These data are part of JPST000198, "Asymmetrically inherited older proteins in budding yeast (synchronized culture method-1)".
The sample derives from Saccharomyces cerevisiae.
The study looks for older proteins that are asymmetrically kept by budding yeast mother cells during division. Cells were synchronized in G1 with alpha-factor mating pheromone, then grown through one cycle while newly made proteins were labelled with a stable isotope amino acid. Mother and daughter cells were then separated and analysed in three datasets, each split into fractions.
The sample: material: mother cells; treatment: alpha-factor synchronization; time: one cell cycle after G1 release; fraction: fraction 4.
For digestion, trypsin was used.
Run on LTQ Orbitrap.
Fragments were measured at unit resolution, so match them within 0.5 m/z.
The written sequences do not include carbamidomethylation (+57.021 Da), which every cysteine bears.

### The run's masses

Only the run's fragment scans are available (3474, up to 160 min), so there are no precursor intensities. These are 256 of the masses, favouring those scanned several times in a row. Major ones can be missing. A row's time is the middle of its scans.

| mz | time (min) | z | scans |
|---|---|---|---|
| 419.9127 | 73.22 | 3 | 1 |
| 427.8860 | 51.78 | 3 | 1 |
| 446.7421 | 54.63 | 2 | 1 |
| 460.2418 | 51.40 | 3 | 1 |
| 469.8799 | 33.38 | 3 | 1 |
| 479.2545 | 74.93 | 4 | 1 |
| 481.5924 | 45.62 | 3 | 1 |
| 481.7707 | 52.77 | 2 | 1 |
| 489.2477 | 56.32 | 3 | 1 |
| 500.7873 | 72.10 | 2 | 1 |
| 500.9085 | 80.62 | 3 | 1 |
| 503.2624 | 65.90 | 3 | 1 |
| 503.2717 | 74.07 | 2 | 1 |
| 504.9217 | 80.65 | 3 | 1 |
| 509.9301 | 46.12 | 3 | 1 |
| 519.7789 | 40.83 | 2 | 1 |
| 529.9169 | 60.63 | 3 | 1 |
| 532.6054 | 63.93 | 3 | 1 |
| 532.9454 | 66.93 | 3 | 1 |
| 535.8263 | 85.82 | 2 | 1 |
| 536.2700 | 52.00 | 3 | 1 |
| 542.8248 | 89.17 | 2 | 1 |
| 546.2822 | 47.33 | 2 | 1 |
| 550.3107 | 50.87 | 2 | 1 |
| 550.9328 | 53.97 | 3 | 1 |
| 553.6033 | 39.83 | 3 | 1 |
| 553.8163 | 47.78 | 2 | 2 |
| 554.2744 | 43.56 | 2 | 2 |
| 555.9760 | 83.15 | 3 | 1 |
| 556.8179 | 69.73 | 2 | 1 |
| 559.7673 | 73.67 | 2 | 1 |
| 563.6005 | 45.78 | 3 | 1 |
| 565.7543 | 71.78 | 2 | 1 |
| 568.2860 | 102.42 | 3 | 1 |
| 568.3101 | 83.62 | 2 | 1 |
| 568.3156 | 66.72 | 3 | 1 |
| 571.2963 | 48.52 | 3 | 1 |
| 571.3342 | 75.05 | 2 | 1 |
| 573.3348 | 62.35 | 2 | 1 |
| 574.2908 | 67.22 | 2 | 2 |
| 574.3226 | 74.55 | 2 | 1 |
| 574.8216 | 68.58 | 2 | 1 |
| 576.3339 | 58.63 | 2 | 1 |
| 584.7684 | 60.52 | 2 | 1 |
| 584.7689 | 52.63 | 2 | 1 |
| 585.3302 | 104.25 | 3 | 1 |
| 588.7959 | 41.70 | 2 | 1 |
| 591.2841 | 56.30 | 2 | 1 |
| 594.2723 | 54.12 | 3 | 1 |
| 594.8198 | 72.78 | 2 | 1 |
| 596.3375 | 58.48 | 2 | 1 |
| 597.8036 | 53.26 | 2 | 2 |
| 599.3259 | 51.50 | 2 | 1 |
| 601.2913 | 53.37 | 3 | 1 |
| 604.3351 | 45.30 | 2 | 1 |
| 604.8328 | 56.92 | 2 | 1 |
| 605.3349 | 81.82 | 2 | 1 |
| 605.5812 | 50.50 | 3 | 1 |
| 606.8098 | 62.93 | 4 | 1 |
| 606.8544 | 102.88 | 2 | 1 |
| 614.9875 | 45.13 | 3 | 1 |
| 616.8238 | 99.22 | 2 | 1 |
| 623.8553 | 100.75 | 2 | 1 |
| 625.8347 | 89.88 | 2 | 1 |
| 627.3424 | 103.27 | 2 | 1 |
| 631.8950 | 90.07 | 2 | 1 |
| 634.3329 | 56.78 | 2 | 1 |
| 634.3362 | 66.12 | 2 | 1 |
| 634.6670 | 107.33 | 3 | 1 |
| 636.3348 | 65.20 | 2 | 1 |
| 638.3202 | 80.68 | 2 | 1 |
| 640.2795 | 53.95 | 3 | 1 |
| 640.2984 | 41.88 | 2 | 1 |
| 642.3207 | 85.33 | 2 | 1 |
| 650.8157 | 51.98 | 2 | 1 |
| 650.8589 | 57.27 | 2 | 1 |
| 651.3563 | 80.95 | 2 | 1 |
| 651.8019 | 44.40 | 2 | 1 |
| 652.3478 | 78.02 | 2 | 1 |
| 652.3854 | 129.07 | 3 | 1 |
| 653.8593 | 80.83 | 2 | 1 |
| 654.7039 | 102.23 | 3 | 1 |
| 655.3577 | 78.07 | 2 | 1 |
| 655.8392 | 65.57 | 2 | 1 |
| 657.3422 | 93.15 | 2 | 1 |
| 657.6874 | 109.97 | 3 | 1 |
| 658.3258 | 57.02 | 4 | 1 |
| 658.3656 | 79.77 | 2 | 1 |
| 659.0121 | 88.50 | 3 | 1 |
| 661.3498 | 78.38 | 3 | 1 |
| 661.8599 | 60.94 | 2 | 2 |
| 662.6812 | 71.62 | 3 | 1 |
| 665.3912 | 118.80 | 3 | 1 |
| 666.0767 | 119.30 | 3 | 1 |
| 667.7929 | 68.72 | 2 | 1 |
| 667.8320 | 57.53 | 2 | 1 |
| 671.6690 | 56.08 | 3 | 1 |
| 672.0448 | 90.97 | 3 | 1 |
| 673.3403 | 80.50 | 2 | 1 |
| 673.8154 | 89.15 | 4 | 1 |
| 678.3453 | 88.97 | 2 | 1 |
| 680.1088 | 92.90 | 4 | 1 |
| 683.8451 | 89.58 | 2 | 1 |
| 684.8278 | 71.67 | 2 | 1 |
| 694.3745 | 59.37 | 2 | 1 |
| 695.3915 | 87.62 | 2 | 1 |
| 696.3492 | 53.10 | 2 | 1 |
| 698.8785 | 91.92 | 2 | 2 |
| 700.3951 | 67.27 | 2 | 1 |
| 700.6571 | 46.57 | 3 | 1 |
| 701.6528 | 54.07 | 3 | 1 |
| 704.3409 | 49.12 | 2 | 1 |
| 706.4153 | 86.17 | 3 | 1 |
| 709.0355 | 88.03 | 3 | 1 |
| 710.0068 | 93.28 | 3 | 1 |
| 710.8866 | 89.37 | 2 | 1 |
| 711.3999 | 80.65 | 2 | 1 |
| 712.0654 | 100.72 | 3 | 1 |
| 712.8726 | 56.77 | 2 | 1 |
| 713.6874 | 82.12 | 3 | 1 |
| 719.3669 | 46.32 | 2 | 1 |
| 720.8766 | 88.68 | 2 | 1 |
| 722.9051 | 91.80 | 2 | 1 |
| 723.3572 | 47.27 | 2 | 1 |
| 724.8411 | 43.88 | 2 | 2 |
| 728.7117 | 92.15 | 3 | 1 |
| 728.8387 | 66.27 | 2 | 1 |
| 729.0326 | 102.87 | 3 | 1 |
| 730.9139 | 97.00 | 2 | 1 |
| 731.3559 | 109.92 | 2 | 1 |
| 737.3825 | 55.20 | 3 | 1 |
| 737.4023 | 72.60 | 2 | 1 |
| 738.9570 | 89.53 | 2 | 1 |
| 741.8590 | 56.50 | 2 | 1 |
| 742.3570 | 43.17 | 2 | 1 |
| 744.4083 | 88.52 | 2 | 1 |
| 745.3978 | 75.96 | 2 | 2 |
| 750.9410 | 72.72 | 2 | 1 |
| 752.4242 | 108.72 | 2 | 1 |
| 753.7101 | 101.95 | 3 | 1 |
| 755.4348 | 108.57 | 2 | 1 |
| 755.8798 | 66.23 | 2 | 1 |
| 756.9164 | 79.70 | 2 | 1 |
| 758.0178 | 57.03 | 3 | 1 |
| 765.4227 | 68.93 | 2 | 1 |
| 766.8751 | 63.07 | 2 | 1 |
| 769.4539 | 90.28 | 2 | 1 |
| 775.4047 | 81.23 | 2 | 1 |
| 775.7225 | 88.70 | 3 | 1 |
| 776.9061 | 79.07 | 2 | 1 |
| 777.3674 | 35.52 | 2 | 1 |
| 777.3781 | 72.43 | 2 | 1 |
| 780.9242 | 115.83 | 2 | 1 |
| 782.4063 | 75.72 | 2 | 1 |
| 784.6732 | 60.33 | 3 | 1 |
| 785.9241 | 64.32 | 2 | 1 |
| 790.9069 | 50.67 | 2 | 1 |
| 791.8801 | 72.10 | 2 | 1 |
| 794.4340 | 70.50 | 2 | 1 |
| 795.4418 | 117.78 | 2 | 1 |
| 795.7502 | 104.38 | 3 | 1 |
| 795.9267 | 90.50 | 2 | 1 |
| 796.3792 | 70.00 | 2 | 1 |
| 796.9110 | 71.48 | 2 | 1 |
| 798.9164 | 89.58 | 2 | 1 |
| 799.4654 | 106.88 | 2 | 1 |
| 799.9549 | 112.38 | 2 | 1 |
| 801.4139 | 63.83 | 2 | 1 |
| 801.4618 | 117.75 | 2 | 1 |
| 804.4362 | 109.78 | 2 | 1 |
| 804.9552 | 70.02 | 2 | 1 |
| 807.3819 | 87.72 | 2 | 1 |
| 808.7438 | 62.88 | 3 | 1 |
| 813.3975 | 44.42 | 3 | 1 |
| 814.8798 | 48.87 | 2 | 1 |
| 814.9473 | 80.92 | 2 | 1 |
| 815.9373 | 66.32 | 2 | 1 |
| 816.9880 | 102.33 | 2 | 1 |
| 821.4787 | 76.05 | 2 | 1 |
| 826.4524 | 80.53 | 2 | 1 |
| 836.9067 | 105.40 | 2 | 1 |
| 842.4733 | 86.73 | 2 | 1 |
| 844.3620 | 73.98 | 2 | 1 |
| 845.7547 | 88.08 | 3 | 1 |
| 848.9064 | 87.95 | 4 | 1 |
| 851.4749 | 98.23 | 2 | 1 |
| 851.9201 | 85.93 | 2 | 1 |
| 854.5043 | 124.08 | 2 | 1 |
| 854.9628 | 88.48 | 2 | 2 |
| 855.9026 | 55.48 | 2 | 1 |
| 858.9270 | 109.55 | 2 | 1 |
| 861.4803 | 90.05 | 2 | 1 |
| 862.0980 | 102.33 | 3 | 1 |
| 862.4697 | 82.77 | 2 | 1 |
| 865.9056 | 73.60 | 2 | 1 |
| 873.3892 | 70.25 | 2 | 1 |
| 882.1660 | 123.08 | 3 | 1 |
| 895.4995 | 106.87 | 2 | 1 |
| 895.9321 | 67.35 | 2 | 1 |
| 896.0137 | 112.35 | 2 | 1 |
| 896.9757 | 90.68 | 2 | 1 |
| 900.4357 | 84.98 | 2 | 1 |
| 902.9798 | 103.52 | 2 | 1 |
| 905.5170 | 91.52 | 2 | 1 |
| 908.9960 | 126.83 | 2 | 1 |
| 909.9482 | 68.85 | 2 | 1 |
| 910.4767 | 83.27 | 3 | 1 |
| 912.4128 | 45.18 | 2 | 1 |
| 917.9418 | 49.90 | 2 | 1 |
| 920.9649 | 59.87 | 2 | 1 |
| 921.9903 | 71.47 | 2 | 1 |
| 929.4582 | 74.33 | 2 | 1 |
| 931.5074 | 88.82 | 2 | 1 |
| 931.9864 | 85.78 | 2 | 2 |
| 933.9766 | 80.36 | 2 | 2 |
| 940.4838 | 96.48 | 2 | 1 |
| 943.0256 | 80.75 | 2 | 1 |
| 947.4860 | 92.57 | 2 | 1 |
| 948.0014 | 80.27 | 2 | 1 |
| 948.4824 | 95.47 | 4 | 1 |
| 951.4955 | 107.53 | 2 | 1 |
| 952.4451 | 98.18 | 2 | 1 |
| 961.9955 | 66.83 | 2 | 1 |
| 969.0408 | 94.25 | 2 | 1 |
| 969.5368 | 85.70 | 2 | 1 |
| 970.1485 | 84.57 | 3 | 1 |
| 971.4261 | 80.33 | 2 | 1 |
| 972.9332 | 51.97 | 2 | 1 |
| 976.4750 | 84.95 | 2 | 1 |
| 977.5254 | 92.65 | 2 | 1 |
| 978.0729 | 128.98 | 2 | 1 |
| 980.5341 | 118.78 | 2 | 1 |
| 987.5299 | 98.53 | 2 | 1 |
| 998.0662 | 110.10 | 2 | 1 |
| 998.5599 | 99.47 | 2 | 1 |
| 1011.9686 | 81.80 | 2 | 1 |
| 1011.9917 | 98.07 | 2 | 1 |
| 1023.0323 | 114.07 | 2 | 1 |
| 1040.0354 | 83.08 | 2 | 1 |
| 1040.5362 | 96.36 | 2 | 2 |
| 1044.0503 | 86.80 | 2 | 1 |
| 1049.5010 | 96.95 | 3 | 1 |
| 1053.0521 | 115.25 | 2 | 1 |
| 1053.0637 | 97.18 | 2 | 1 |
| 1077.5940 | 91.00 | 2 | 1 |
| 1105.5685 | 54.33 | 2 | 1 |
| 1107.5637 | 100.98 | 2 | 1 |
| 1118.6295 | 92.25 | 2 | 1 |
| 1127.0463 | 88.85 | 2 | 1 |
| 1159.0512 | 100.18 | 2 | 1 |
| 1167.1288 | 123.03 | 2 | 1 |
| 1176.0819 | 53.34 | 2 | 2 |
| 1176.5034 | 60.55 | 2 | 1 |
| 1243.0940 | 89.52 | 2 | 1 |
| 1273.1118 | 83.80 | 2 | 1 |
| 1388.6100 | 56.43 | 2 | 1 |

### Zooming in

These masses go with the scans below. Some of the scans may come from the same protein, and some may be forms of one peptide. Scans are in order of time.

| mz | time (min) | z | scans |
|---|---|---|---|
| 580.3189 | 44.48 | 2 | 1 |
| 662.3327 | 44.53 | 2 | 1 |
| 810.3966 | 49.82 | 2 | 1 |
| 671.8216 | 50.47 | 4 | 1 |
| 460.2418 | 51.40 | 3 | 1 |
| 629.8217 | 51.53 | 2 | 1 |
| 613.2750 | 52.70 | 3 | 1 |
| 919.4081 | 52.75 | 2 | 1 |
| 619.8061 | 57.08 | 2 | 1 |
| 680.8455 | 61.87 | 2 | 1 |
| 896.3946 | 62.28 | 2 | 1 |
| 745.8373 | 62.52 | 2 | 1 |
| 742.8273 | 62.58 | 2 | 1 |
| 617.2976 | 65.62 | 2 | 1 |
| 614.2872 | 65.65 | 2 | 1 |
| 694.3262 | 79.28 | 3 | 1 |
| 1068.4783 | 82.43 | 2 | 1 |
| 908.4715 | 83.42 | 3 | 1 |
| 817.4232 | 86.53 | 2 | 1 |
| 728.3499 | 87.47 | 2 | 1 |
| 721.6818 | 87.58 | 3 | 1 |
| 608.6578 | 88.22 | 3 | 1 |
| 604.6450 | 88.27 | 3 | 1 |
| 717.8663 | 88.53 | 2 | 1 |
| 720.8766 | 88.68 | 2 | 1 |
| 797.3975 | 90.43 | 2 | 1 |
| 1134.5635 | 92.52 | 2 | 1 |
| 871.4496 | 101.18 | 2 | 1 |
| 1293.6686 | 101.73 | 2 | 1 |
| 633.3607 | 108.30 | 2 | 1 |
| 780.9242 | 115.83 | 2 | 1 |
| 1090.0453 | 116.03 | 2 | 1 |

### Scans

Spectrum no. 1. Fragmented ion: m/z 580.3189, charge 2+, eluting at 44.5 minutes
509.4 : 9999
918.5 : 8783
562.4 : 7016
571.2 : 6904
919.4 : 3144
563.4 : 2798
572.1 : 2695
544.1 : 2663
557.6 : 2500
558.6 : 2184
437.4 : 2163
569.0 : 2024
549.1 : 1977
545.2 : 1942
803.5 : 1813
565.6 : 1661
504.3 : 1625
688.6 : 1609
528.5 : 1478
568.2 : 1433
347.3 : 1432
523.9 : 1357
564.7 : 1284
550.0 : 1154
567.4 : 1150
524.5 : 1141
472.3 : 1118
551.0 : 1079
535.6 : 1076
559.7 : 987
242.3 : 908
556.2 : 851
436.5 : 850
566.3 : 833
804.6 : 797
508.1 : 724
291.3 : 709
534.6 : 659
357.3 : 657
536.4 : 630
Likeliest peptide: LKDDIATVER
P(correct): 0.99
Protein: Protein CMS1 (CMS1, Q07897)
Annotation: 242.3 = b2; 357.3 = b3; 472.3 = b4; 504.3 = y4; 523.9 = y9^2; 567.4 = b5-18; 571.2 = p-18^2; 688.6 = y6; 803.5 = y7; 804.6 = y7 isotope; 918.5 = y8; 919.4 = y8 isotope

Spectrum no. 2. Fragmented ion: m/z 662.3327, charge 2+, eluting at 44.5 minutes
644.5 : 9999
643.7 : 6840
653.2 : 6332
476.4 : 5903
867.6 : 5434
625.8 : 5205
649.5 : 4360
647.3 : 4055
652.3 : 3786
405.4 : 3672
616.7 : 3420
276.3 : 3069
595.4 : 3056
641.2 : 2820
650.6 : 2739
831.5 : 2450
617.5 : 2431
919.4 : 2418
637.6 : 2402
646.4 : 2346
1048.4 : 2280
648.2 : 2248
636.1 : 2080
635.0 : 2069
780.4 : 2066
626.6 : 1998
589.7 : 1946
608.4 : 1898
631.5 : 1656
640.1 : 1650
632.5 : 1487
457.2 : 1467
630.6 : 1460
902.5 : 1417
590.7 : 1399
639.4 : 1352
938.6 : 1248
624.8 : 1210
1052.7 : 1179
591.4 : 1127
Likeliest peptide: AAENASNALAETR[Label:13C(6)]
P(correct): 0.99
Protein: Chromatin-remodeling ATPase INO80 (INO80, P53115)
Annotation: 457.2 = b5; 591.4 = y11^2; 595.4 = y5; 641.2 = b7-17; 653.2 = p-18^2; 780.4 = y7; 867.6 = y8; 938.6 = y9; 1052.7 = y10

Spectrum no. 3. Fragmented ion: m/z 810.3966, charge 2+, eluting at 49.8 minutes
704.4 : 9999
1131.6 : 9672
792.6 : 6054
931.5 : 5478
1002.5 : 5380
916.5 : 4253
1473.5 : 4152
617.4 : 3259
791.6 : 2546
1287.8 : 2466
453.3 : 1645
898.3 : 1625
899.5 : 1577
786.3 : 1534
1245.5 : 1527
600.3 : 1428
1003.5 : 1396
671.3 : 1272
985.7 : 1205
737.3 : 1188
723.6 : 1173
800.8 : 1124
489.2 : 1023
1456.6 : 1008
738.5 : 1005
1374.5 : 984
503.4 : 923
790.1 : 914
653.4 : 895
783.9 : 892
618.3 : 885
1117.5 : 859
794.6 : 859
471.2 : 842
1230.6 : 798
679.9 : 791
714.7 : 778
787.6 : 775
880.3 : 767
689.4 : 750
Likeliest peptide: SSSAGVEANISNQEVK
P(correct): 0.99
Protein: Myosin-1 (MYO1, P08964)
Annotation: 471.2 = b6-18; 489.2 = b6; 503.4 = y4; 600.3 = b7-18 or y5-17; 617.4 = y5; 618.3 = b7; 671.3 = b8-18; 679.9 = y13^2; 689.4 = b8; 704.4 = y6; 723.6 = y14^2; 786.3 = b9-17; 916.5 = b10; 931.5 = y8; 1002.5 = y9; 1003.5 = b11; 1117.5 = b12; 1131.6 = y10; 1230.6 = y11; 1245.5 = b13; 1287.8 = y12; 1374.5 = b14; 1473.5 = b15

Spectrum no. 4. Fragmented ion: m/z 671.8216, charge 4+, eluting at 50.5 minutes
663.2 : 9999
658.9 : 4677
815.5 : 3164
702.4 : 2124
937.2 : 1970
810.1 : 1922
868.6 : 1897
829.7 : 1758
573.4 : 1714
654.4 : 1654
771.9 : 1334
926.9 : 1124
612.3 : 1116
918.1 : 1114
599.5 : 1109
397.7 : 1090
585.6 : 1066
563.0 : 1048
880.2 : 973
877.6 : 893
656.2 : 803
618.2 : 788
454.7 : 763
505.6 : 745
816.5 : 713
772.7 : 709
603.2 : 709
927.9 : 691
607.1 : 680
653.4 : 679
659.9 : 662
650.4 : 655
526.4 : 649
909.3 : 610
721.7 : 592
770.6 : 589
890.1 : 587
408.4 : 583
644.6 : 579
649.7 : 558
Likeliest peptide: QETSNHDNTDTTKPNSVIESEPIK
P(correct): 0.90
Protein: Eukaryotic initiation factor 4F subunit p130 (TIF4632, P39936)
Annotation: 408.4 = y7^2; 573.4 = y5; 702.4 = y6; 721.7 = y13^2; 771.9 = y14^2; 810.1 = y22^3; 815.5 = y7; 816.5 = y7 isotope; 829.7 = y15^2; 880.2 = y16^2; 909.3 = b8-17; 937.2 = y17^2

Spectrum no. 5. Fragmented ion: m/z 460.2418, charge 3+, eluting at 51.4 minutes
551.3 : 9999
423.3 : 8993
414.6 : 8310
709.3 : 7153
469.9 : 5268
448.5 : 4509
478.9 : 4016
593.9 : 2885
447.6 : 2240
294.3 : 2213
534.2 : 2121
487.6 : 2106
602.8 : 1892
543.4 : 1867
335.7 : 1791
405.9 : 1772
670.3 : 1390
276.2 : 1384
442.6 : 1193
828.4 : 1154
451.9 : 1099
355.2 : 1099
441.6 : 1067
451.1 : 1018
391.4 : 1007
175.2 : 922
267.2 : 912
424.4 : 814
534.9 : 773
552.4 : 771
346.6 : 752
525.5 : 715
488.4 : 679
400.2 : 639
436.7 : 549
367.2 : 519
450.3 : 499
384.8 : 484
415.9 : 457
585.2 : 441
Likeliest peptide: DSISK[Label:2H(4)]YEEEIR[Label:13C(6)]
P(correct): 0.85
Protein: Myosin-1 (MYO1, P08964)
Annotation: 175.2 = a2; 276.2 = y2-18; 294.3 = y2; 414.6 = b7^2; 423.3 = y3; 424.4 = y3 isotope; 469.9 = b8-18^2; 478.9 = b8^2; 534.2 = y4-18 or b9-18^2; 543.4 = b9^2

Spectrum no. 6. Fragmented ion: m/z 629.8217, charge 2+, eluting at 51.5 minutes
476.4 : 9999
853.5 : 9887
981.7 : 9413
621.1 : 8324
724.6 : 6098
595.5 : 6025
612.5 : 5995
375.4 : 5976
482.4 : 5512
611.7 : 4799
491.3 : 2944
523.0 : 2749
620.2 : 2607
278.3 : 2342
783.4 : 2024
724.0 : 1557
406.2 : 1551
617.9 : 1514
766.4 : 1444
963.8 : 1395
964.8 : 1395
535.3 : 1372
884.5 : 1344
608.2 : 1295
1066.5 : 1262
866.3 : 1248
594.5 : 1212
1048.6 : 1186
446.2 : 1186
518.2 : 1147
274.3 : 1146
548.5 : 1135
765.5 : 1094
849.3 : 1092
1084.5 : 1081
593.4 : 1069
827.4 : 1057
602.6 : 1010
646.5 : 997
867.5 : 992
Likeliest peptide: YNQEELTTVR[Label:13C(6)]
P(correct): 0.99
Protein: Importin beta-like protein KAP122 (KAP122, P32767)
Annotation: 278.3 = b2; 406.2 = b3; 482.4 = y4; 491.3 = y8^2; 518.2 = b4-17; 535.3 = b4; 548.5 = y9^2; 595.5 = y5; 621.1 = p-18^2; 724.6 = y6; 853.5 = y7; 981.7 = y8

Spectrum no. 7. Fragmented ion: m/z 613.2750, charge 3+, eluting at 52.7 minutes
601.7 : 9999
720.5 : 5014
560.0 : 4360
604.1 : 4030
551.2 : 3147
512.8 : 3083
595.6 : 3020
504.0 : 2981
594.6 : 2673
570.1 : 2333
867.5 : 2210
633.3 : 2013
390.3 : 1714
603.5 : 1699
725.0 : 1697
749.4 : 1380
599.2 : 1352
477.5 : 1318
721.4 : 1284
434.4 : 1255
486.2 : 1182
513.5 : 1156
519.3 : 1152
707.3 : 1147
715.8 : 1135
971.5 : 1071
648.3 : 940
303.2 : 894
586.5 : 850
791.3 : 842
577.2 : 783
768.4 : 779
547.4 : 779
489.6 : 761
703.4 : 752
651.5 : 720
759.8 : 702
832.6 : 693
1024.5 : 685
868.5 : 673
Likeliest peptide: EVHSFDQQFSNESGAR
P(correct): 0.99
Protein: Midasin (MDN1, Q12019)
Annotation: 303.2 = y3; 390.3 = y4; 434.4 = y8^2; 477.5 = b8-18^2; 486.2 = b8^2; 489.6 = y9-18^2; 519.3 = y5; 560.0 = b9^2; 603.5 = b10^2; 633.3 = y6; 651.5 = b11-18^2; 703.4 = y7-17; 720.5 = y7; 721.4 = y7 isotope; 725.0 = b12^2; 768.4 = b13^2; 832.6 = b15^2; 867.5 = y8; 868.5 = y8 isotope; 971.5 = b8

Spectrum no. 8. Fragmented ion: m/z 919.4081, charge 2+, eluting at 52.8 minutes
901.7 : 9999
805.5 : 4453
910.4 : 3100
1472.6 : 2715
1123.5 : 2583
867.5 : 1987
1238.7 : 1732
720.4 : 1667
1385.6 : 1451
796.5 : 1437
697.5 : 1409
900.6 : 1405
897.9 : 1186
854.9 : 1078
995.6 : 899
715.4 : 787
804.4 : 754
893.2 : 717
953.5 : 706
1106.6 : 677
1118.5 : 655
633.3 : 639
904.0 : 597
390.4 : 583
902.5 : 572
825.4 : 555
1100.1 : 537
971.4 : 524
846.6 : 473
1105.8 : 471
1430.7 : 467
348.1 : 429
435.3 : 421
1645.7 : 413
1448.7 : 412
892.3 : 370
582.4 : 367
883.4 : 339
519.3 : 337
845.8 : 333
The same neutral mass as scan 7, at another charge and at about the same time. Recurring here: that scan's b8, y4, y5, y6, y7 and y8.
Likeliest peptide: EVHSFDQQFSNESGAR
P(correct): 0.99
Protein: Midasin (MDN1, Q12019)
Annotation: 348.1 = b3-18; 390.4 = y4; 435.3 = b4-18; 519.3 = y5; 582.4 = b5-18; 633.3 = y6; 697.5 = b6-18; 715.4 = b6; 720.4 = y7; 796.5 = y14-18^2; 805.5 = y14^2; 825.4 = b7-18; 854.9 = y15^2; 867.5 = y8; 910.4 = p-18^2; 953.5 = b8-18; 971.4 = b8; 995.6 = y9; 1106.6 = y10-17; 1118.5 = b9; 1123.5 = y10; 1238.7 = y11; 1385.6 = y12; 1430.7 = b12-18; 1448.7 = b12; 1472.6 = y13; 1645.7 = b15-18

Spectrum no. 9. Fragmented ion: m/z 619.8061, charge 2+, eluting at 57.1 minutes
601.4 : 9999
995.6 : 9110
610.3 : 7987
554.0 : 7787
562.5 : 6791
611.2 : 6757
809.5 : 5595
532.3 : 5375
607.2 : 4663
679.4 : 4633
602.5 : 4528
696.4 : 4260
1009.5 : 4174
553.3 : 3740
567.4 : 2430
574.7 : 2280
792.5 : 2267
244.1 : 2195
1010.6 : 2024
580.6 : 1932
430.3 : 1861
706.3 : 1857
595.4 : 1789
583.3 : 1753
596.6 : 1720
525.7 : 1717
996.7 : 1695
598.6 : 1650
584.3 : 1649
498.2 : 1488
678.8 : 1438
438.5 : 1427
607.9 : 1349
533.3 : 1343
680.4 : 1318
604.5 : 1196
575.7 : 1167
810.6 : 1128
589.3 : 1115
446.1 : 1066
Likeliest peptide: DQWLEEYKK
P(correct): 0.99
Protein: Ubiquitin carboxyl-terminal hydrolase 6 (UBP6, P43593)
Annotation: 244.1 = b2; 430.3 = b3; 438.5 = y3; 498.2 = y7^2; 562.5 = y8^2; 567.4 = y4; 610.3 = p-18^2; 679.4 = y5-17; 680.4 = y5-17 isotope; 696.4 = y5; 792.5 = y6-17; 809.5 = y6; 810.6 = y6 isotope; 995.6 = y7; 996.7 = y7 isotope

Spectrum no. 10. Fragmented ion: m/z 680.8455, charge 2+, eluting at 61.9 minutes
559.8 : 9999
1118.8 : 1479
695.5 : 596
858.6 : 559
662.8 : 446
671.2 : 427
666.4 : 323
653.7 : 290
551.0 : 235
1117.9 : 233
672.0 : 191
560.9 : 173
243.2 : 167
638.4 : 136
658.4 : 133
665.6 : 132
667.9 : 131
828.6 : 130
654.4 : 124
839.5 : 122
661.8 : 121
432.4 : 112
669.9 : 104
Likeliest peptide: IEPYYGSLQER[Label:13C(6)]
P(correct): 0.99
Protein: ATP-dependent helicase FUN30 (FUN30, P31380)
Annotation: 551.0 = y9-18^2; 559.8 = y9^2; 666.4 = b5; 858.6 = y7; 1118.8 = y9

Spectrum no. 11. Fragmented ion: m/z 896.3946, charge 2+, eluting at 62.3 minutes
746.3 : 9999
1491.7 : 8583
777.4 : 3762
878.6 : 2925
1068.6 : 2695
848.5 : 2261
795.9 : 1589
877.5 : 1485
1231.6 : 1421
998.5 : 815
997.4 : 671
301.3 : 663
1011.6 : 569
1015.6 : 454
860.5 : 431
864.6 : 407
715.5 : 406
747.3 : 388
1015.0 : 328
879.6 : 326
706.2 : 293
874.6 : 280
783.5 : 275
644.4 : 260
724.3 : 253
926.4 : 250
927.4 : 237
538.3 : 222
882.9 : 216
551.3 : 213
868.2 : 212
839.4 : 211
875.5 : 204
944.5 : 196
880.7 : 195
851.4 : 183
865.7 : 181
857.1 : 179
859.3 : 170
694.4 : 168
Likeliest peptide: NSVPYYGYAPESSSDR
P(correct): 0.99
Protein: BEM1-interacting protein 2 (BOI2, P39969)
Annotation: 301.3 = b3; 551.3 = y5; 706.2 = b6-18; 724.3 = b6; 746.3 = y13^2; 777.4 = y7; 795.9 = y14^2; 839.4 = y15^2; 848.5 = y8; 926.4 = b8-18; 944.5 = b8; 997.4 = b9-18; 998.5 = b9-17; 1011.6 = y9; 1015.6 = b9; 1068.6 = y10; 1231.6 = y11; 1491.7 = y13

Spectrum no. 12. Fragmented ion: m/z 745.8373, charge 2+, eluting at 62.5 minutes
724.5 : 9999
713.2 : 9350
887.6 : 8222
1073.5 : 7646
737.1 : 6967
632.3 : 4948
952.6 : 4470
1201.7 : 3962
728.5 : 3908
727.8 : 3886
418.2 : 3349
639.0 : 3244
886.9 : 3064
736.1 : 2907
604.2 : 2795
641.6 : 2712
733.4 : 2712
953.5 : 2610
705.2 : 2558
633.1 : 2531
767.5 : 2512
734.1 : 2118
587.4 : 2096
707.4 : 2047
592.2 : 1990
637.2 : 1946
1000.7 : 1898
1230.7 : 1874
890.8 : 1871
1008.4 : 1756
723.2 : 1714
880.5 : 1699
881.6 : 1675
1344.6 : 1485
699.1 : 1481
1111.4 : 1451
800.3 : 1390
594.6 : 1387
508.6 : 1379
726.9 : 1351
Likeliest peptide: CEQWYSEQLNK[Label:13C(6)]
P(correct): 0.99
Protein: Protein GIR2 (GIR2, Q03768)
Annotation: 418.2 = b3; 587.4 = b4-17; 604.2 = b4; 707.4 = y6-17; 724.5 = y6; 737.1 = p-18^2; 767.5 = b5; 887.6 = y7; 1073.5 = y8; 1111.4 = b8; 1201.7 = y9

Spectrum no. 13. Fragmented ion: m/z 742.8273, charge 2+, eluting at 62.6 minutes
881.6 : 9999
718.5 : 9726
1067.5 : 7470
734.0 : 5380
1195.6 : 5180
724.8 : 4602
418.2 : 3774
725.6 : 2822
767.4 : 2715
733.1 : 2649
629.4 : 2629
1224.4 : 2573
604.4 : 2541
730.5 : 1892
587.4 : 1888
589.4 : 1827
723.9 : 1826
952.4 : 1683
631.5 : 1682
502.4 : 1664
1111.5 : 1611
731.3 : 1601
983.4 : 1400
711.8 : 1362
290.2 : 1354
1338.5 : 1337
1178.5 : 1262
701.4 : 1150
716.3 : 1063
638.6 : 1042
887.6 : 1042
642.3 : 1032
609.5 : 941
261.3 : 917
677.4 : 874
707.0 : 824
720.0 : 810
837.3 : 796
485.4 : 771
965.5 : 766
Relative to scan 12, the neutral mass is about 6.02 Da lighter. The peaks in common include that scan's b3, b4, b5 and b8. Shifted by that mass: that scan's y6 to 718.5, y7 to 881.6, y8 to 1067.5, y9 to 1195.6.
Likeliest peptide: CEQWYSEQLNK
P(correct): 0.99
Protein: Protein GIR2 (GIR2, Q03768)
Annotation: 261.3 = y2; 290.2 = b2; 418.2 = b3; 485.4 = y4-17; 502.4 = y4; 587.4 = b4-17; 589.4 = y9-18^2; 604.4 = b4; 631.5 = y5; 701.4 = y6-17; 718.5 = y6; 734.0 = p-18^2; 767.4 = b5; 837.3 = b6-17; 881.6 = y7; 965.5 = b7-18; 983.4 = b7; 1067.5 = y8; 1111.5 = b8; 1195.6 = y9; 1224.4 = b9; 1338.5 = b10

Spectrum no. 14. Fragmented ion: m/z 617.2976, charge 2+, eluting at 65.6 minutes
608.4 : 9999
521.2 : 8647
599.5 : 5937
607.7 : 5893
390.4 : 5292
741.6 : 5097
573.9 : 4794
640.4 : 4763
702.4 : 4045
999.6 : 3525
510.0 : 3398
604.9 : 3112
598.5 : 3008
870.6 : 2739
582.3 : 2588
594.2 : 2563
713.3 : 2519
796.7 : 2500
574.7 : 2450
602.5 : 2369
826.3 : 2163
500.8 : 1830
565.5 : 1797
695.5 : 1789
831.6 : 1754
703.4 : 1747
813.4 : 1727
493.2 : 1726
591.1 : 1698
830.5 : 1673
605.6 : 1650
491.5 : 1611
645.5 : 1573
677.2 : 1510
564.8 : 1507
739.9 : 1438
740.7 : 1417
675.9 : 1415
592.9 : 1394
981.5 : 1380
Likeliest peptide: FSEETLMNTR[Label:13C(6)]
P(correct): 0.55
Protein: Protein arginine N-methyltransferase HSL7 (HSL7, P38274), if the peptide is right
Annotation: 493.2 = b4; 594.2 = b5; 608.4 = p-18^2; 640.4 = y5; 741.6 = y6; 870.6 = y7; 981.5 = y8-18; 999.6 = y8

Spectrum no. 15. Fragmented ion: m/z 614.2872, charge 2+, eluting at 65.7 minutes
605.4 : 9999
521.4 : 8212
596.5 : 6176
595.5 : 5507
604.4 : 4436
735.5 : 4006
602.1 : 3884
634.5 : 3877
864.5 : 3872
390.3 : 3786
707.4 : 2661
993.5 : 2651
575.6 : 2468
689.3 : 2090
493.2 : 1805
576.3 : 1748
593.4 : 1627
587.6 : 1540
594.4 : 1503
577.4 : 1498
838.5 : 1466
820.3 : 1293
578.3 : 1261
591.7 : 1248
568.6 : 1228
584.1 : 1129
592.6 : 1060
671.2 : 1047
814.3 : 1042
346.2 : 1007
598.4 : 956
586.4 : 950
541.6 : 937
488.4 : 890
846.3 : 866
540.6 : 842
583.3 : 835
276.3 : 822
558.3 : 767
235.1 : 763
Likeliest peptide: FSEETLMNTR
P(correct): 0.99
Protein: Protein arginine N-methyltransferase HSL7 (HSL7, P38274)
Annotation: 235.1 = b2; 276.3 = y2; 346.2 = b3-18; 390.3 = y3; 493.2 = b4; 521.4 = y4; 576.3 = b5-18; 594.4 = b5; 605.4 = p-18^2; 634.5 = y5; 689.3 = b6-18; 707.4 = b6; 735.5 = y6; 838.5 = b7; 864.5 = y7; 993.5 = y8

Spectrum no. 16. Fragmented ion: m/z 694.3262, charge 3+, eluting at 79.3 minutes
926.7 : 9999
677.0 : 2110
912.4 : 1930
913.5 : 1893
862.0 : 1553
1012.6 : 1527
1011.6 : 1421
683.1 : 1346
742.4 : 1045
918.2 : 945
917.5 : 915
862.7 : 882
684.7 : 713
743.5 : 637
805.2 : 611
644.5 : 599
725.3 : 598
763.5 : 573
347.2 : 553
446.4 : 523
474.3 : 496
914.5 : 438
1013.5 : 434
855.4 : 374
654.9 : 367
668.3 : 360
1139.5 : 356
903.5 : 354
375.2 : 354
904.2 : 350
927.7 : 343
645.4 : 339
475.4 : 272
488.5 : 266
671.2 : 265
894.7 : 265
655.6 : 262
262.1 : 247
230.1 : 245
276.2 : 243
Likeliest peptide: TQENCGELCLLPFKDEK
P(correct): 0.90
Protein: Uncharacterized WD repeat-containing protein YNL035C (YNL035C, P53962)
Annotation: 230.1 = b2; 276.2 = y2; 763.5 = y6; 805.2 = y13^2; 862.0 = y14^2; 903.5 = b15^2; 917.5 = y15-18^2; 918.2 = y15-17^2; 926.7 = y15^2

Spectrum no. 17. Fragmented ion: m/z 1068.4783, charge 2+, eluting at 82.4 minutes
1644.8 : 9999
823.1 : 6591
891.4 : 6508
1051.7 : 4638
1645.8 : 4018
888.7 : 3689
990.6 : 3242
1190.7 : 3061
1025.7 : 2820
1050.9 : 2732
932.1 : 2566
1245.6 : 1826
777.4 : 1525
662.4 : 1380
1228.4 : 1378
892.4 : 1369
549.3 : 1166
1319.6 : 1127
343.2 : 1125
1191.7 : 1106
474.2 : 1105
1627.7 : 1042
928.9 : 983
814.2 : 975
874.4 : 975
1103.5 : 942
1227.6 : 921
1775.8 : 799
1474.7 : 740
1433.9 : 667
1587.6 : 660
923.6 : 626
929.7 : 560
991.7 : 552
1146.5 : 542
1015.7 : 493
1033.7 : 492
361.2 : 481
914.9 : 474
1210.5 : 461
Likeliest peptide: CLSMPNNESLVNDLCQNK
P(correct): 0.99
Protein: AP-1 complex subunit beta-1 (APL2, P36000)
Annotation: 343.2 = b3-18; 361.2 = b3; 474.2 = b4-18; 549.3 = y4; 662.4 = y5; 777.4 = y6; 814.2 = y14-18^2; 823.1 = y14^2; 874.4 = y7-17; 888.7 = y15^2; 891.4 = y7; 892.4 = y7 isotope; 932.1 = y16^2; 990.6 = y8; 991.7 = y8 isotope; 1103.5 = y9; 1146.5 = b10; 1190.7 = y10; 1191.7 = y10 isotope; 1227.6 = b11-18; 1228.4 = b11-17; 1245.6 = b11; 1319.6 = y11; 1433.9 = y12; 1474.7 = b13; 1587.6 = b14; 1627.7 = y14-17; 1644.8 = y14; 1645.8 = y14 isotope; 1775.8 = y15

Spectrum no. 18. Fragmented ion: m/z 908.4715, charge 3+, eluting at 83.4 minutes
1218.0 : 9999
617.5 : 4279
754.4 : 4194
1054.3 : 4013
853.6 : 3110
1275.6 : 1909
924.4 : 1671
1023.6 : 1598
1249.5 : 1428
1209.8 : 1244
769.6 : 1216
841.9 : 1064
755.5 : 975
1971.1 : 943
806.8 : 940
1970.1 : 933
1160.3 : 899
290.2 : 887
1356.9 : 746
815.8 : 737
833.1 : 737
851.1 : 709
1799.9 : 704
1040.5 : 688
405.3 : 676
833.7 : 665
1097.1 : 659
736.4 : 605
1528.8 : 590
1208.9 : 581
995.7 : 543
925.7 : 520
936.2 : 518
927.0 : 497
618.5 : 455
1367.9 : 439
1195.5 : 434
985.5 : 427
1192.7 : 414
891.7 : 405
Likeliest peptide: LIIATTRPETIFGDTAVAVHPDDDR
P(correct): 0.99
Protein: Valine--tRNA ligase, mitochondrial (VAS1, P07806)
Annotation: 290.2 = y2; 405.3 = y3; 617.5 = y5; 618.5 = y5 isotope; 736.4 = y6-18; 754.4 = y6; 755.5 = y6 isotope; 769.6 = b7; 815.8 = b15^2; 841.9 = b16-18^2; 851.1 = b16^2; 853.6 = y7; 891.7 = b17-18^2; 924.4 = y8; 927.0 = b18-18^2; 936.2 = b18^2; 985.5 = b19^2; 995.7 = b9; 1023.6 = y9; 1054.3 = b20^2; 1160.3 = b22^2; 1192.7 = y22^2; 1208.9 = b23-18^2; 1209.8 = b11; 1218.0 = b23^2; 1249.5 = y23^2; 1275.6 = b24^2; 1356.9 = b12; 1367.9 = y13; 1799.9 = b17; 1970.1 = b19; 1971.1 = b19 isotope

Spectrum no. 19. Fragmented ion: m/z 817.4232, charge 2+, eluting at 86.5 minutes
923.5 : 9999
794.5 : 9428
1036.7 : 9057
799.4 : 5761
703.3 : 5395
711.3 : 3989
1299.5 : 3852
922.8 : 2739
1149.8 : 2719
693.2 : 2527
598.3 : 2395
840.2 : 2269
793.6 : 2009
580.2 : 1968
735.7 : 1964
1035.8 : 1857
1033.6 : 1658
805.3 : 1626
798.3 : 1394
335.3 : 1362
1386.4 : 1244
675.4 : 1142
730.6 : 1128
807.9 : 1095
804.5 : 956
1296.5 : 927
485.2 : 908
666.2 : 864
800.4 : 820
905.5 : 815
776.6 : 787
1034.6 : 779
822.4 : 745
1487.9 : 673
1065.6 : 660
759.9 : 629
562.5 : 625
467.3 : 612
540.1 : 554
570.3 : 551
Likeliest peptide: SSYFIIEPQDLSTK[Label:13C(6)]
P(correct): 0.99
Protein: Midasin (MDN1, Q12019)
Annotation: 467.3 = b4-18; 485.2 = b4; 570.3 = a5; 580.2 = b5-18; 598.3 = b5; 711.3 = b6; 730.6 = y12^2; 776.6 = y7-18; 794.5 = y7; 822.4 = b7-18; 905.5 = y8-18; 923.5 = y8; 1036.7 = y9; 1065.6 = b9; 1149.8 = y10

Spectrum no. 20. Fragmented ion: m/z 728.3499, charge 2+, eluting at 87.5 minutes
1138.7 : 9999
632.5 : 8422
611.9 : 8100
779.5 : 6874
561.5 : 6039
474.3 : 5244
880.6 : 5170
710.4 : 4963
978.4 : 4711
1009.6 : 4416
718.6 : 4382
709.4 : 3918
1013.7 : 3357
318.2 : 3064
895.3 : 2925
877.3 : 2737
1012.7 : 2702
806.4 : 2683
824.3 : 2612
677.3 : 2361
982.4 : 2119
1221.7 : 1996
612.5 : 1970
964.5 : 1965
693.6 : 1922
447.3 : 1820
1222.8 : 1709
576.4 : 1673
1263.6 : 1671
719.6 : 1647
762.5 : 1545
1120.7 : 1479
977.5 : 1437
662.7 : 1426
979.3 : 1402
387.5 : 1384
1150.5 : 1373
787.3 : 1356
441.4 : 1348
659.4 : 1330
Likeliest peptide: MWEETFASSVIR
P(correct): 0.99
Protein: Chitin biosynthesis protein CHS6 (CHS6, P40955)
Annotation: 318.2 = b2; 387.5 = y3; 447.3 = b3; 474.3 = y4; 561.5 = y5; 576.4 = b4; 632.5 = y6; 659.4 = b5-18; 677.3 = b5; 762.5 = y7-17; 779.5 = y7; 806.4 = b6-18; 824.3 = b6; 877.3 = b7-18; 880.6 = y8; 895.3 = b7; 964.5 = b8-18; 982.4 = b8; 1009.6 = y9; 1138.7 = y10; 1150.5 = b10-18; 1263.6 = b11-18

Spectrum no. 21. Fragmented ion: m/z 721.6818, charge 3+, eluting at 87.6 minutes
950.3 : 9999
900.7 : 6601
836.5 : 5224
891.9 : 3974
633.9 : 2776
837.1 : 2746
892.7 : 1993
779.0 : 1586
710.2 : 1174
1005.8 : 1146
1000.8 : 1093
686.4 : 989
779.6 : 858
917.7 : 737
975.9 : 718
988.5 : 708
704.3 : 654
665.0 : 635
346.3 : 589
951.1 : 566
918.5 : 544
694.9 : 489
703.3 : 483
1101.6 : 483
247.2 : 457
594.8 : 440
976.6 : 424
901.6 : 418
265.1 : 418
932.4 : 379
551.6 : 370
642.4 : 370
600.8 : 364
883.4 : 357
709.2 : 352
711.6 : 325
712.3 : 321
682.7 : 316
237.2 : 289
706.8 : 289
Likeliest peptide: YTVQDIDNIIASTSSHENR
P(correct): 0.99
Protein: Transcriptional protein SWT1 (SWT1, Q12104)
Annotation: 237.2 = a2; 247.2 = b2-18; 265.1 = b2; 346.3 = b3-18; 551.6 = y10^2; 600.8 = y16^3; 633.9 = y17^3; 642.4 = y5; 665.0 = y12^2; 779.0 = y14^2; 836.5 = y15^2; 891.9 = y16-18^2 or y16-17^2; 900.7 = y16^2; 917.7 = y8; 918.5 = y8 isotope; 932.4 = b8-17; 950.3 = y17^2; 988.5 = y9; 1000.8 = y18^2; 1101.6 = y10

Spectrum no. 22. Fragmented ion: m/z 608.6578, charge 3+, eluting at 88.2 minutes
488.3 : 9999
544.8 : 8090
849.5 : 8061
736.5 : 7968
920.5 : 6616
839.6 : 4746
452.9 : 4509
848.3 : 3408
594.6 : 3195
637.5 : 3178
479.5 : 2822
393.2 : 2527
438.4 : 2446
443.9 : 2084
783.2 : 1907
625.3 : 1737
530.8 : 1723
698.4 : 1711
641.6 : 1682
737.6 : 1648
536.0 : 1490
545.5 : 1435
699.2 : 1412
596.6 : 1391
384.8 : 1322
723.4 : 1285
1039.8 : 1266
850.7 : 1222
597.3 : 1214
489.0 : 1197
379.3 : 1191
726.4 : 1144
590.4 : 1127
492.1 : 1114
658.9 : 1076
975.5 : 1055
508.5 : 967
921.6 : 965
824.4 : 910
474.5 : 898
Likeliest peptide: K[Label:13C(6)]EDDHCLAIVEELIK[Label:13C(6)]
P(correct): 0.99
Protein: 4-aminobutyrate aminotransferase (UGA1, P17649)
Annotation: 379.3 = y3 or b3; 443.9 = b7-18^2; 452.9 = b7^2; 488.3 = b8^2; 508.5 = y4; 536.0 = b9-18^2; 544.8 = b9^2; 594.6 = b10^2; 597.3 = y10^2; 637.5 = y5; 658.9 = b11^2; 723.4 = b12^2 or y12^2; 736.5 = y6; 737.6 = y6 isotope; 849.5 = y7; 850.7 = y7 isotope; 920.5 = y8; 921.6 = y8 isotope; 975.5 = b8

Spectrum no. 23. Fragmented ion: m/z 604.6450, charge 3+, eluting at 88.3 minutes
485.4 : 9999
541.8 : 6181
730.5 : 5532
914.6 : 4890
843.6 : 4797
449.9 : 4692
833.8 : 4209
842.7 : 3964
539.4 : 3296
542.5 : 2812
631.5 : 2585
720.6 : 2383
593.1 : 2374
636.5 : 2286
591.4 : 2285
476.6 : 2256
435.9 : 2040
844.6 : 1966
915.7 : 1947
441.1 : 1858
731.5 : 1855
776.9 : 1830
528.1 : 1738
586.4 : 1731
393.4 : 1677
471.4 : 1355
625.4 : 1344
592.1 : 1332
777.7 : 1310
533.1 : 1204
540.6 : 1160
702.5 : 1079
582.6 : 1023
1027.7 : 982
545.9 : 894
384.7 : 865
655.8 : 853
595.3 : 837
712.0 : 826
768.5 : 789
Likeliest peptide: KEDDHCLAIVEELIK
P(correct): 0.99
Protein: 4-aminobutyrate aminotransferase (UGA1, P17649)
Annotation: 393.4 = b6^2; 449.9 = b7^2; 485.4 = b8^2; 541.8 = b9^2; 582.6 = b10-18^2; 591.4 = b10^2; 625.4 = b5; 631.5 = y5; 655.8 = b11^2; 720.6 = y12^2 or b12^2; 730.5 = y6; 731.5 = y6 isotope; 776.9 = b13^2; 833.8 = b14^2; 842.7 = y14^2; 843.6 = y7; 844.6 = y7 isotope; 914.6 = y8; 915.7 = y8 isotope; 1027.7 = y9

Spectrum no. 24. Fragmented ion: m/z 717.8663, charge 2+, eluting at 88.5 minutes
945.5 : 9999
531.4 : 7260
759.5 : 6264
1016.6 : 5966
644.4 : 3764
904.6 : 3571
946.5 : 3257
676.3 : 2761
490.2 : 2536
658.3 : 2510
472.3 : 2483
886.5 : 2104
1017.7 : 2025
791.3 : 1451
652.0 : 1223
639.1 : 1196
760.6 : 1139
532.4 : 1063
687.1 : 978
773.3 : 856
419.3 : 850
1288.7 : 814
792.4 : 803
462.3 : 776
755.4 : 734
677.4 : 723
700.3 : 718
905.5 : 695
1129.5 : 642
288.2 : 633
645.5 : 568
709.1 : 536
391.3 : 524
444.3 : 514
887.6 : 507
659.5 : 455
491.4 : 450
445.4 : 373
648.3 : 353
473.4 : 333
Likeliest peptide: GTFIAWDLPTGEK
P(correct): 0.99
Protein: 4-aminobutyrate aminotransferase (UGA1, P17649)
Annotation: 288.2 = b3-18; 391.3 = a4; 419.3 = b4; 462.3 = a5; 472.3 = b5-18; 490.2 = b5; 491.4 = b5 isotope; 531.4 = y5; 532.4 = y5 isotope; 639.1 = y11^2; 644.4 = y6; 645.5 = y6 isotope; 658.3 = b6-18; 659.5 = b6-18 isotope; 709.1 = p-18^2; 759.5 = y7; 760.6 = y7 isotope; 773.3 = b7-18; 791.3 = b7; 792.4 = b7 isotope; 886.5 = b8-18; 887.6 = b8-18 isotope; 904.6 = b8; 905.5 = b8 isotope; 945.5 = y8; 946.5 = y8 isotope; 1016.6 = y9; 1017.7 = y9 isotope; 1129.5 = y10; 1288.7 = b12

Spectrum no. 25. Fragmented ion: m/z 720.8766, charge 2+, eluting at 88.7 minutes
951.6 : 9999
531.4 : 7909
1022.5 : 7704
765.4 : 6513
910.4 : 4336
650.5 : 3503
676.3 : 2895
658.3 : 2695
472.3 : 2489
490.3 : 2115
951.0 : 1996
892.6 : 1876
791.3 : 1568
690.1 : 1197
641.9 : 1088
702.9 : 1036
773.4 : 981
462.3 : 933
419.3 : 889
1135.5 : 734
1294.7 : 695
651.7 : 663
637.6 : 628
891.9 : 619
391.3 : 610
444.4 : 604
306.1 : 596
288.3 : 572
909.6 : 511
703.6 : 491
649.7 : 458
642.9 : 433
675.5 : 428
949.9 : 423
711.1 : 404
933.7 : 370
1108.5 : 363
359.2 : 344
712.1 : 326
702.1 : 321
Against scan 24, the neutral mass is about 6.02 Da heavier. Recurring here: that scan's b4, b5 and b7. Moved by the same mass: that scan's y6 to 650.5, y7 to 765.4, y8 to 951.6, y9 to 1022.5, y10 to 1135.5.
Likeliest peptide: GTFIAWDLPTGEK[Label:13C(6)]
P(correct): 0.98
Protein: 4-aminobutyrate aminotransferase (UGA1, P17649)
Annotation: 288.3 = b3-18; 306.1 = b3; 391.3 = a4; 419.3 = b4; 462.3 = a5; 472.3 = b5-18; 490.3 = b5; 641.9 = y11^2; 650.5 = y6; 658.3 = b6-18; 676.3 = b6; 765.4 = y7; 773.4 = b7-18; 791.3 = b7; 951.6 = y8; 1022.5 = y9; 1135.5 = y10

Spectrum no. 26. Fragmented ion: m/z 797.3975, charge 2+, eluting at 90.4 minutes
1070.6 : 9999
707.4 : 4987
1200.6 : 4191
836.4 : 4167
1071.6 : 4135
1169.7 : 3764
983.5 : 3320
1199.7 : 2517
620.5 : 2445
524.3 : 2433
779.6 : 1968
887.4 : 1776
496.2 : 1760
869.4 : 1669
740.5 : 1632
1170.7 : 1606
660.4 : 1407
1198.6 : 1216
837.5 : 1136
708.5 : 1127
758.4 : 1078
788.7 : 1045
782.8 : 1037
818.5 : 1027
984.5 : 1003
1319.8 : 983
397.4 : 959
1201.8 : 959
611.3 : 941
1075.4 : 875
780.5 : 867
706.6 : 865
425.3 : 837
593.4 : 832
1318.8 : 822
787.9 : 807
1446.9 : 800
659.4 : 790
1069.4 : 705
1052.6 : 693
Likeliest peptide: GYGFVSFESPLDAAK[Label:13C(6)]
P(correct): 0.99
Protein: Uncharacterized RNA-binding protein YGR250C (YGR250C, P53316)
Annotation: 425.3 = b4; 496.2 = a5; 524.3 = b5; 593.4 = b6-18; 611.3 = b6; 620.5 = y6; 707.4 = y7; 708.5 = y7 isotope; 758.4 = b7; 788.7 = p-18^2; 818.5 = y8-18; 836.4 = y8; 837.5 = y8 isotope; 869.4 = b8-18; 887.4 = b8; 983.5 = y9; 984.5 = y9 isotope; 1052.6 = y10-18; 1070.6 = y10; 1169.7 = y11; 1170.7 = y11 isotope

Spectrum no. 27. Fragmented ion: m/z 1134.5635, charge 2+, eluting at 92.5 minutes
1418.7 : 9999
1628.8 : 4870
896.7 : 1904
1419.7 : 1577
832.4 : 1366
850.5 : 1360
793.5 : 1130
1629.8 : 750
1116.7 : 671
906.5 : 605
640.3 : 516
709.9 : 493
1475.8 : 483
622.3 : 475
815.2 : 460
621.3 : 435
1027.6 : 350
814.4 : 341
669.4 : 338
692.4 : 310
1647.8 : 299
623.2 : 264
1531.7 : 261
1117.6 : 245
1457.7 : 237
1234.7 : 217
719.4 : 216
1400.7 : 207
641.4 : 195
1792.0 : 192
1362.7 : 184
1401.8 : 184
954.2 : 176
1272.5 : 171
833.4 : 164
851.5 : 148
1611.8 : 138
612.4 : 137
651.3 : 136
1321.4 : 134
Likeliest peptide: LTFDYPIPSTNIITACNAEK
P(correct): 0.99
Protein: U3 small nucleolar RNA-associated protein 8 (UTP8, P53276)
Annotation: 621.3 = y5; 622.3 = b5-18; 640.3 = b5; 641.4 = b5 isotope; 692.4 = y6; 709.9 = y13^2; 719.4 = b6-18; 793.5 = y7; 815.2 = y15^2; 832.4 = b7-18; 850.5 = b7; 851.5 = b7 isotope; 896.7 = y16^2; 906.5 = y8; 1027.6 = y18^2; 1116.7 = y10-17; 1234.7 = y11; 1362.7 = b12; 1400.7 = y13-18; 1401.8 = y13-18 isotope; 1418.7 = y13; 1419.7 = y13 isotope; 1457.7 = b13-18; 1475.8 = b13; 1531.7 = y14; 1611.8 = y15-17; 1628.8 = y15; 1647.8 = b15

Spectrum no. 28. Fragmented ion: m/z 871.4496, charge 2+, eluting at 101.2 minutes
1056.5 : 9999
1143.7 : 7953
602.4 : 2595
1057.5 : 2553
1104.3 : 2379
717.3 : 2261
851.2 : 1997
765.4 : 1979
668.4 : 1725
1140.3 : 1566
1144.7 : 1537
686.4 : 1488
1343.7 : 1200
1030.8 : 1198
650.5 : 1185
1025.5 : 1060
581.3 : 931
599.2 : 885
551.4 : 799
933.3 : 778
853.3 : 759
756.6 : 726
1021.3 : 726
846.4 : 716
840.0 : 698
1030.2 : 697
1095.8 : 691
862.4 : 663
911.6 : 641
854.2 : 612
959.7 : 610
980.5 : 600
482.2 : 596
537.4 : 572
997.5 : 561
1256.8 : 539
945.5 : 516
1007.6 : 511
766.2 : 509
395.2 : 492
Likeliest peptide: VLWSLSPLEDPLGCR
P(correct): 0.99
Protein: Ribosome quality control complex subunit 1 (RQC1, Q05468)
Annotation: 581.3 = b5-18; 599.2 = b5; 602.4 = y5; 668.4 = b6-18; 686.4 = b6; 717.3 = y6; 765.4 = b7-18 or y13^2; 846.4 = y7; 862.4 = p-18^2; 959.7 = y8; 997.5 = a9; 1007.6 = b9-18; 1025.5 = b9; 1056.5 = y9; 1057.5 = y9 isotope; 1143.7 = y10; 1144.7 = y10 isotope; 1256.8 = y11; 1343.7 = y12

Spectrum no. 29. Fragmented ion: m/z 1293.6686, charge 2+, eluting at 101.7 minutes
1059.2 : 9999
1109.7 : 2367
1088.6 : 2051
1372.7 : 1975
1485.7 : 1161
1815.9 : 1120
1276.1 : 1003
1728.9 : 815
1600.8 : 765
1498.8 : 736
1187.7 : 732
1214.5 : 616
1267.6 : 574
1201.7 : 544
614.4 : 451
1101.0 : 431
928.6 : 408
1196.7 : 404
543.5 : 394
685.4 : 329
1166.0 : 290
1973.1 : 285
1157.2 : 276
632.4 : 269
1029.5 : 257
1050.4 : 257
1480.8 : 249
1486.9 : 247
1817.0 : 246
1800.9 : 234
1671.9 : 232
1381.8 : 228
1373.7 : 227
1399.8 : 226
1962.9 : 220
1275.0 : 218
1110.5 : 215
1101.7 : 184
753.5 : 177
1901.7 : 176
Likeliest peptide: LAALTPGFSGADIANVCNEAALIAAR
P(correct): 0.99
Protein: Mitochondrial inner membrane m-AAA protease component YTA12 (YTA12, P40341)
Annotation: 543.5 = y5; 614.4 = y6; 685.4 = y7; 753.5 = b8-18; 928.6 = y9; 1059.2 = y21^2; 1088.6 = y10; 1109.7 = y22^2; 1157.2 = y23-18^2; 1166.0 = y23^2; 1187.7 = y11; 1196.7 = b13-18; 1201.7 = y24^2; 1214.5 = b13; 1267.6 = b14-18; 1372.7 = y13; 1373.7 = y13 isotope; 1381.8 = b15-18; 1399.8 = b15; 1480.8 = b16-18; 1485.7 = y14; 1498.8 = b16; 1600.8 = y15; 1671.9 = y16; 1728.9 = y17; 1815.9 = y18; 1817.0 = y18 isotope; 1962.9 = y19; 1973.1 = b20

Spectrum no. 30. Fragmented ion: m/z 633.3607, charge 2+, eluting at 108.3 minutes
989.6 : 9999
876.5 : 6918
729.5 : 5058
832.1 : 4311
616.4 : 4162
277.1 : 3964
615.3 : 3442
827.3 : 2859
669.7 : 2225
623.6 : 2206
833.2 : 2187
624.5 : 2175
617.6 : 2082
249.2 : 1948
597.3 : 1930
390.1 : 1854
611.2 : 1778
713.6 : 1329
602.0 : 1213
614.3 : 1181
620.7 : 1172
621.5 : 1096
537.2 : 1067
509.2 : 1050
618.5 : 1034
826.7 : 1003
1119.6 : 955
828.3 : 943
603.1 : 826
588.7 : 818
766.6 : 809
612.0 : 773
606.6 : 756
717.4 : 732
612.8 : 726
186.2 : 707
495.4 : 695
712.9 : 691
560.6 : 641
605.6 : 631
Likeliest peptide: FELFINELLK
P(correct): 0.99
Protein: Midasin (MDN1, Q12019)
Annotation: 249.2 = a2; 277.1 = b2; 390.1 = b3; 495.4 = y8^2; 509.2 = a4; 537.2 = b4; 616.4 = y5; 729.5 = y6; 876.5 = y7; 989.6 = y8; 1119.6 = b9

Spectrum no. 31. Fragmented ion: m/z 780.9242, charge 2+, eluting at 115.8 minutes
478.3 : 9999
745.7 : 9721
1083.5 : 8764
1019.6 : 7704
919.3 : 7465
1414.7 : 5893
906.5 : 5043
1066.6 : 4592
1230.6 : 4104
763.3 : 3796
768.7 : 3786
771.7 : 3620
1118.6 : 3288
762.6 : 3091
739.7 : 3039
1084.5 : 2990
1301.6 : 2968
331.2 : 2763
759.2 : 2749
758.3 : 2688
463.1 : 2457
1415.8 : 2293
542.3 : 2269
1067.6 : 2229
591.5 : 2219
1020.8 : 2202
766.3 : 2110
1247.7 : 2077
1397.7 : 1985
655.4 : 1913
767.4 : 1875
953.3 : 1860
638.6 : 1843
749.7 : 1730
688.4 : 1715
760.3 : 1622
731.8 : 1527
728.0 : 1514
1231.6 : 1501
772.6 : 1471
Likeliest peptide: ANQEVLEWLFALK
P(correct): 0.99
Protein: Citrate synthase, peroxisomal (CIT2, P08679)
Annotation: 331.2 = y3; 478.3 = y4; 542.3 = b5; 591.5 = y5; 655.4 = b6; 688.4 = y11^2; 745.7 = y12^2; 766.3 = b7-18; 771.7 = p-18^2; 906.5 = y7; 953.3 = b8-17; 1019.6 = y8; 1020.8 = y8 isotope; 1066.6 = b9-17; 1067.6 = b9-17 isotope; 1083.5 = b9; 1084.5 = b9 isotope; 1118.6 = y9; 1230.6 = b10; 1231.6 = b10 isotope; 1247.7 = y10; 1301.6 = b11; 1397.7 = b12-17; 1414.7 = b12; 1415.8 = b12 isotope

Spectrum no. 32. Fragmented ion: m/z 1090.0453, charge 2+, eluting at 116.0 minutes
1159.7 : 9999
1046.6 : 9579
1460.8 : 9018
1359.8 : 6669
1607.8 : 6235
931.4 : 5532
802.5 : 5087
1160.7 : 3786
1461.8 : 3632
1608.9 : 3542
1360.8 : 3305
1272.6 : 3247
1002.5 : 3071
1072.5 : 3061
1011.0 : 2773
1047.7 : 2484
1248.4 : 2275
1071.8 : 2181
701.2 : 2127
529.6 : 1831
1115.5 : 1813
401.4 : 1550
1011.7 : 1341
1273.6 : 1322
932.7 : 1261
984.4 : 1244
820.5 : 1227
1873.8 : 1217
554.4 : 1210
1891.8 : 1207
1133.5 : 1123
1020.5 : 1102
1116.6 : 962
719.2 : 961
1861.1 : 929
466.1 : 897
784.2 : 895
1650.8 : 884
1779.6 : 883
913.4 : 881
Likeliest peptide: ASCGPVFTSIIDECLQILR
P(correct): 0.99
Protein: 2-dehydropantoate 2-reductase (PAN5, P38787)
Annotation: 401.4 = y3; 529.6 = y4; 554.4 = b6-18; 701.2 = b7-18; 719.2 = b7; 802.5 = y6; 820.5 = b8; 931.4 = y7; 1002.5 = b10-18; 1011.0 = y17^2; 1020.5 = b10; 1046.6 = y8; 1047.7 = y8 isotope; 1115.5 = b11-18; 1116.6 = b11-18 isotope; 1133.5 = b11; 1159.7 = y9; 1160.7 = y9 isotope; 1248.4 = b12; 1272.6 = y10; 1273.6 = y10 isotope; 1359.8 = y11; 1360.8 = y11 isotope; 1460.8 = y12; 1461.8 = y12 isotope; 1607.8 = y13; 1608.9 = y13 isotope; 1650.8 = b15; 1861.1 = y16; 1873.8 = b17-18; 1891.8 = b17

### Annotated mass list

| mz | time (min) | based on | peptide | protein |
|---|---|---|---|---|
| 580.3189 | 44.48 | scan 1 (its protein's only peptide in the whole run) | LKDDIATVER | CMS1 (rests on one peptide) |
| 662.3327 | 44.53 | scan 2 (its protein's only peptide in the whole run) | AAENASNALAETR[Label:13C(6)] | INO80 (rests on one peptide) |
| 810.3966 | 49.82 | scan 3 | SSSAGVEANISNQEVK | MYO1 |
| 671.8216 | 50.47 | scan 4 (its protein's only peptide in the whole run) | QETSNHDNTDTTKPNSVIESEPIK | TIF4632 (rests on one peptide) |
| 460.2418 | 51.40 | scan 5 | DSISK[Label:2H(4)]YEEEIR[Label:13C(6)] | MYO1 |
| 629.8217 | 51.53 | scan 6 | YNQEELTTVR[Label:13C(6)] | KAP122 |
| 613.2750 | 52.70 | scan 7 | EVHSFDQQFSNESGAR | MDN1 |
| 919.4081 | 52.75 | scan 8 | EVHSFDQQFSNESGAR | MDN1 |
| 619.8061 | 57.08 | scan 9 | DQWLEEYKK | UBP6 |
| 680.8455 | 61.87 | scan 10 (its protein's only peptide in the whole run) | IEPYYGSLQER[Label:13C(6)] | FUN30 (rests on one peptide) |
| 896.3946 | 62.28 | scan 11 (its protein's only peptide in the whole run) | NSVPYYGYAPESSSDR | BOI2 (rests on one peptide) |
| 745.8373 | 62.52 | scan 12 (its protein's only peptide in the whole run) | CEQWYSEQLNK[Label:13C(6)] | GIR2 (rests on one peptide) |
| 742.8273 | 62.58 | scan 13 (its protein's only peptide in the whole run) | CEQWYSEQLNK | GIR2 (rests on one peptide) |
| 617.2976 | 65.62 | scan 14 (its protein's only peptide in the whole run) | FSEETLMNTR[Label:13C(6)] (uncertain) | HSL7, if the peptide is right (rests on one peptide) |
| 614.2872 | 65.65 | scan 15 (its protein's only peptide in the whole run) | FSEETLMNTR | HSL7 (rests on one peptide) |
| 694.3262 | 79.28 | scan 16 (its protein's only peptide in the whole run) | TQENCGELCLLPFKDEK | YNL035C (rests on one peptide) |
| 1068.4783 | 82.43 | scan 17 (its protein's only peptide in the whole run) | CLSMPNNESLVNDLCQNK | APL2 (rests on one peptide) |
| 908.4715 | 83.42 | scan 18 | LIIATTRPETIFGDTAVAVHPDDDR | VAS1 |
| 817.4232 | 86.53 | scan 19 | SSYFIIEPQDLSTK[Label:13C(6)] | MDN1 |
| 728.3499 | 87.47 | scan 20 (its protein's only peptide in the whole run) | MWEETFASSVIR | CHS6 (rests on one peptide) |
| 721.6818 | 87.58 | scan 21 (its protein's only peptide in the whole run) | YTVQDIDNIIASTSSHENR | SWT1 (rests on one peptide) |
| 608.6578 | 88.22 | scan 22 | K[Label:13C(6)]EDDHCLAIVEELIK[Label:13C(6)] | UGA1 |
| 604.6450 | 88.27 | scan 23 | KEDDHCLAIVEELIK | UGA1 |
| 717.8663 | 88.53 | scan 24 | GTFIAWDLPTGEK | UGA1 |
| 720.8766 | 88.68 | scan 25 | GTFIAWDLPTGEK[Label:13C(6)] | UGA1 |
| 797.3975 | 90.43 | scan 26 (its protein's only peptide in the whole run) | GYGFVSFESPLDAAK[Label:13C(6)] | YGR250C (rests on one peptide) |
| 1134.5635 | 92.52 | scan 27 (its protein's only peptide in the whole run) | LTFDYPIPSTNIITACNAEK | UTP8 (rests on one peptide) |
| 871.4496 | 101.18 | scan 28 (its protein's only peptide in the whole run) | VLWSLSPLEDPLGCR | RQC1 (rests on one peptide) |
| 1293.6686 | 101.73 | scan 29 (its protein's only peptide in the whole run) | LAALTPGFSGADIANVCNEAALIAAR | YTA12 (rests on one peptide) |
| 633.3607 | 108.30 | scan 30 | FELFINELLK | MDN1 |
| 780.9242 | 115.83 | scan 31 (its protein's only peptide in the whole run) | ANQEVLEWLFALK | CIT2 (rests on one peptide) |
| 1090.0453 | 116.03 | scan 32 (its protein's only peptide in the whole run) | ASCGPVFTSIIDECLQILR | PAN5 (rests on one peptide) |

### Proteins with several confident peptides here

- Scans 3 and 5: 2 peptides of Myosin-1 (MYO1, P08964). These scans cover residues 629-644 and 1406-1416 of its 1928 residues.
- Scans 7, 8, 19 and 30: 3 peptides of Midasin (MDN1, Q12019). These scans cover residues 250-263, 3864-3873 and 4754-4769 of its 4910 residues.
- Scans 22, 23, 24 and 25: 2 peptides of 4-aminobutyrate aminotransferase (UGA1, P17649). These scans cover residues 236-250 and 409-421 of its 471 residues.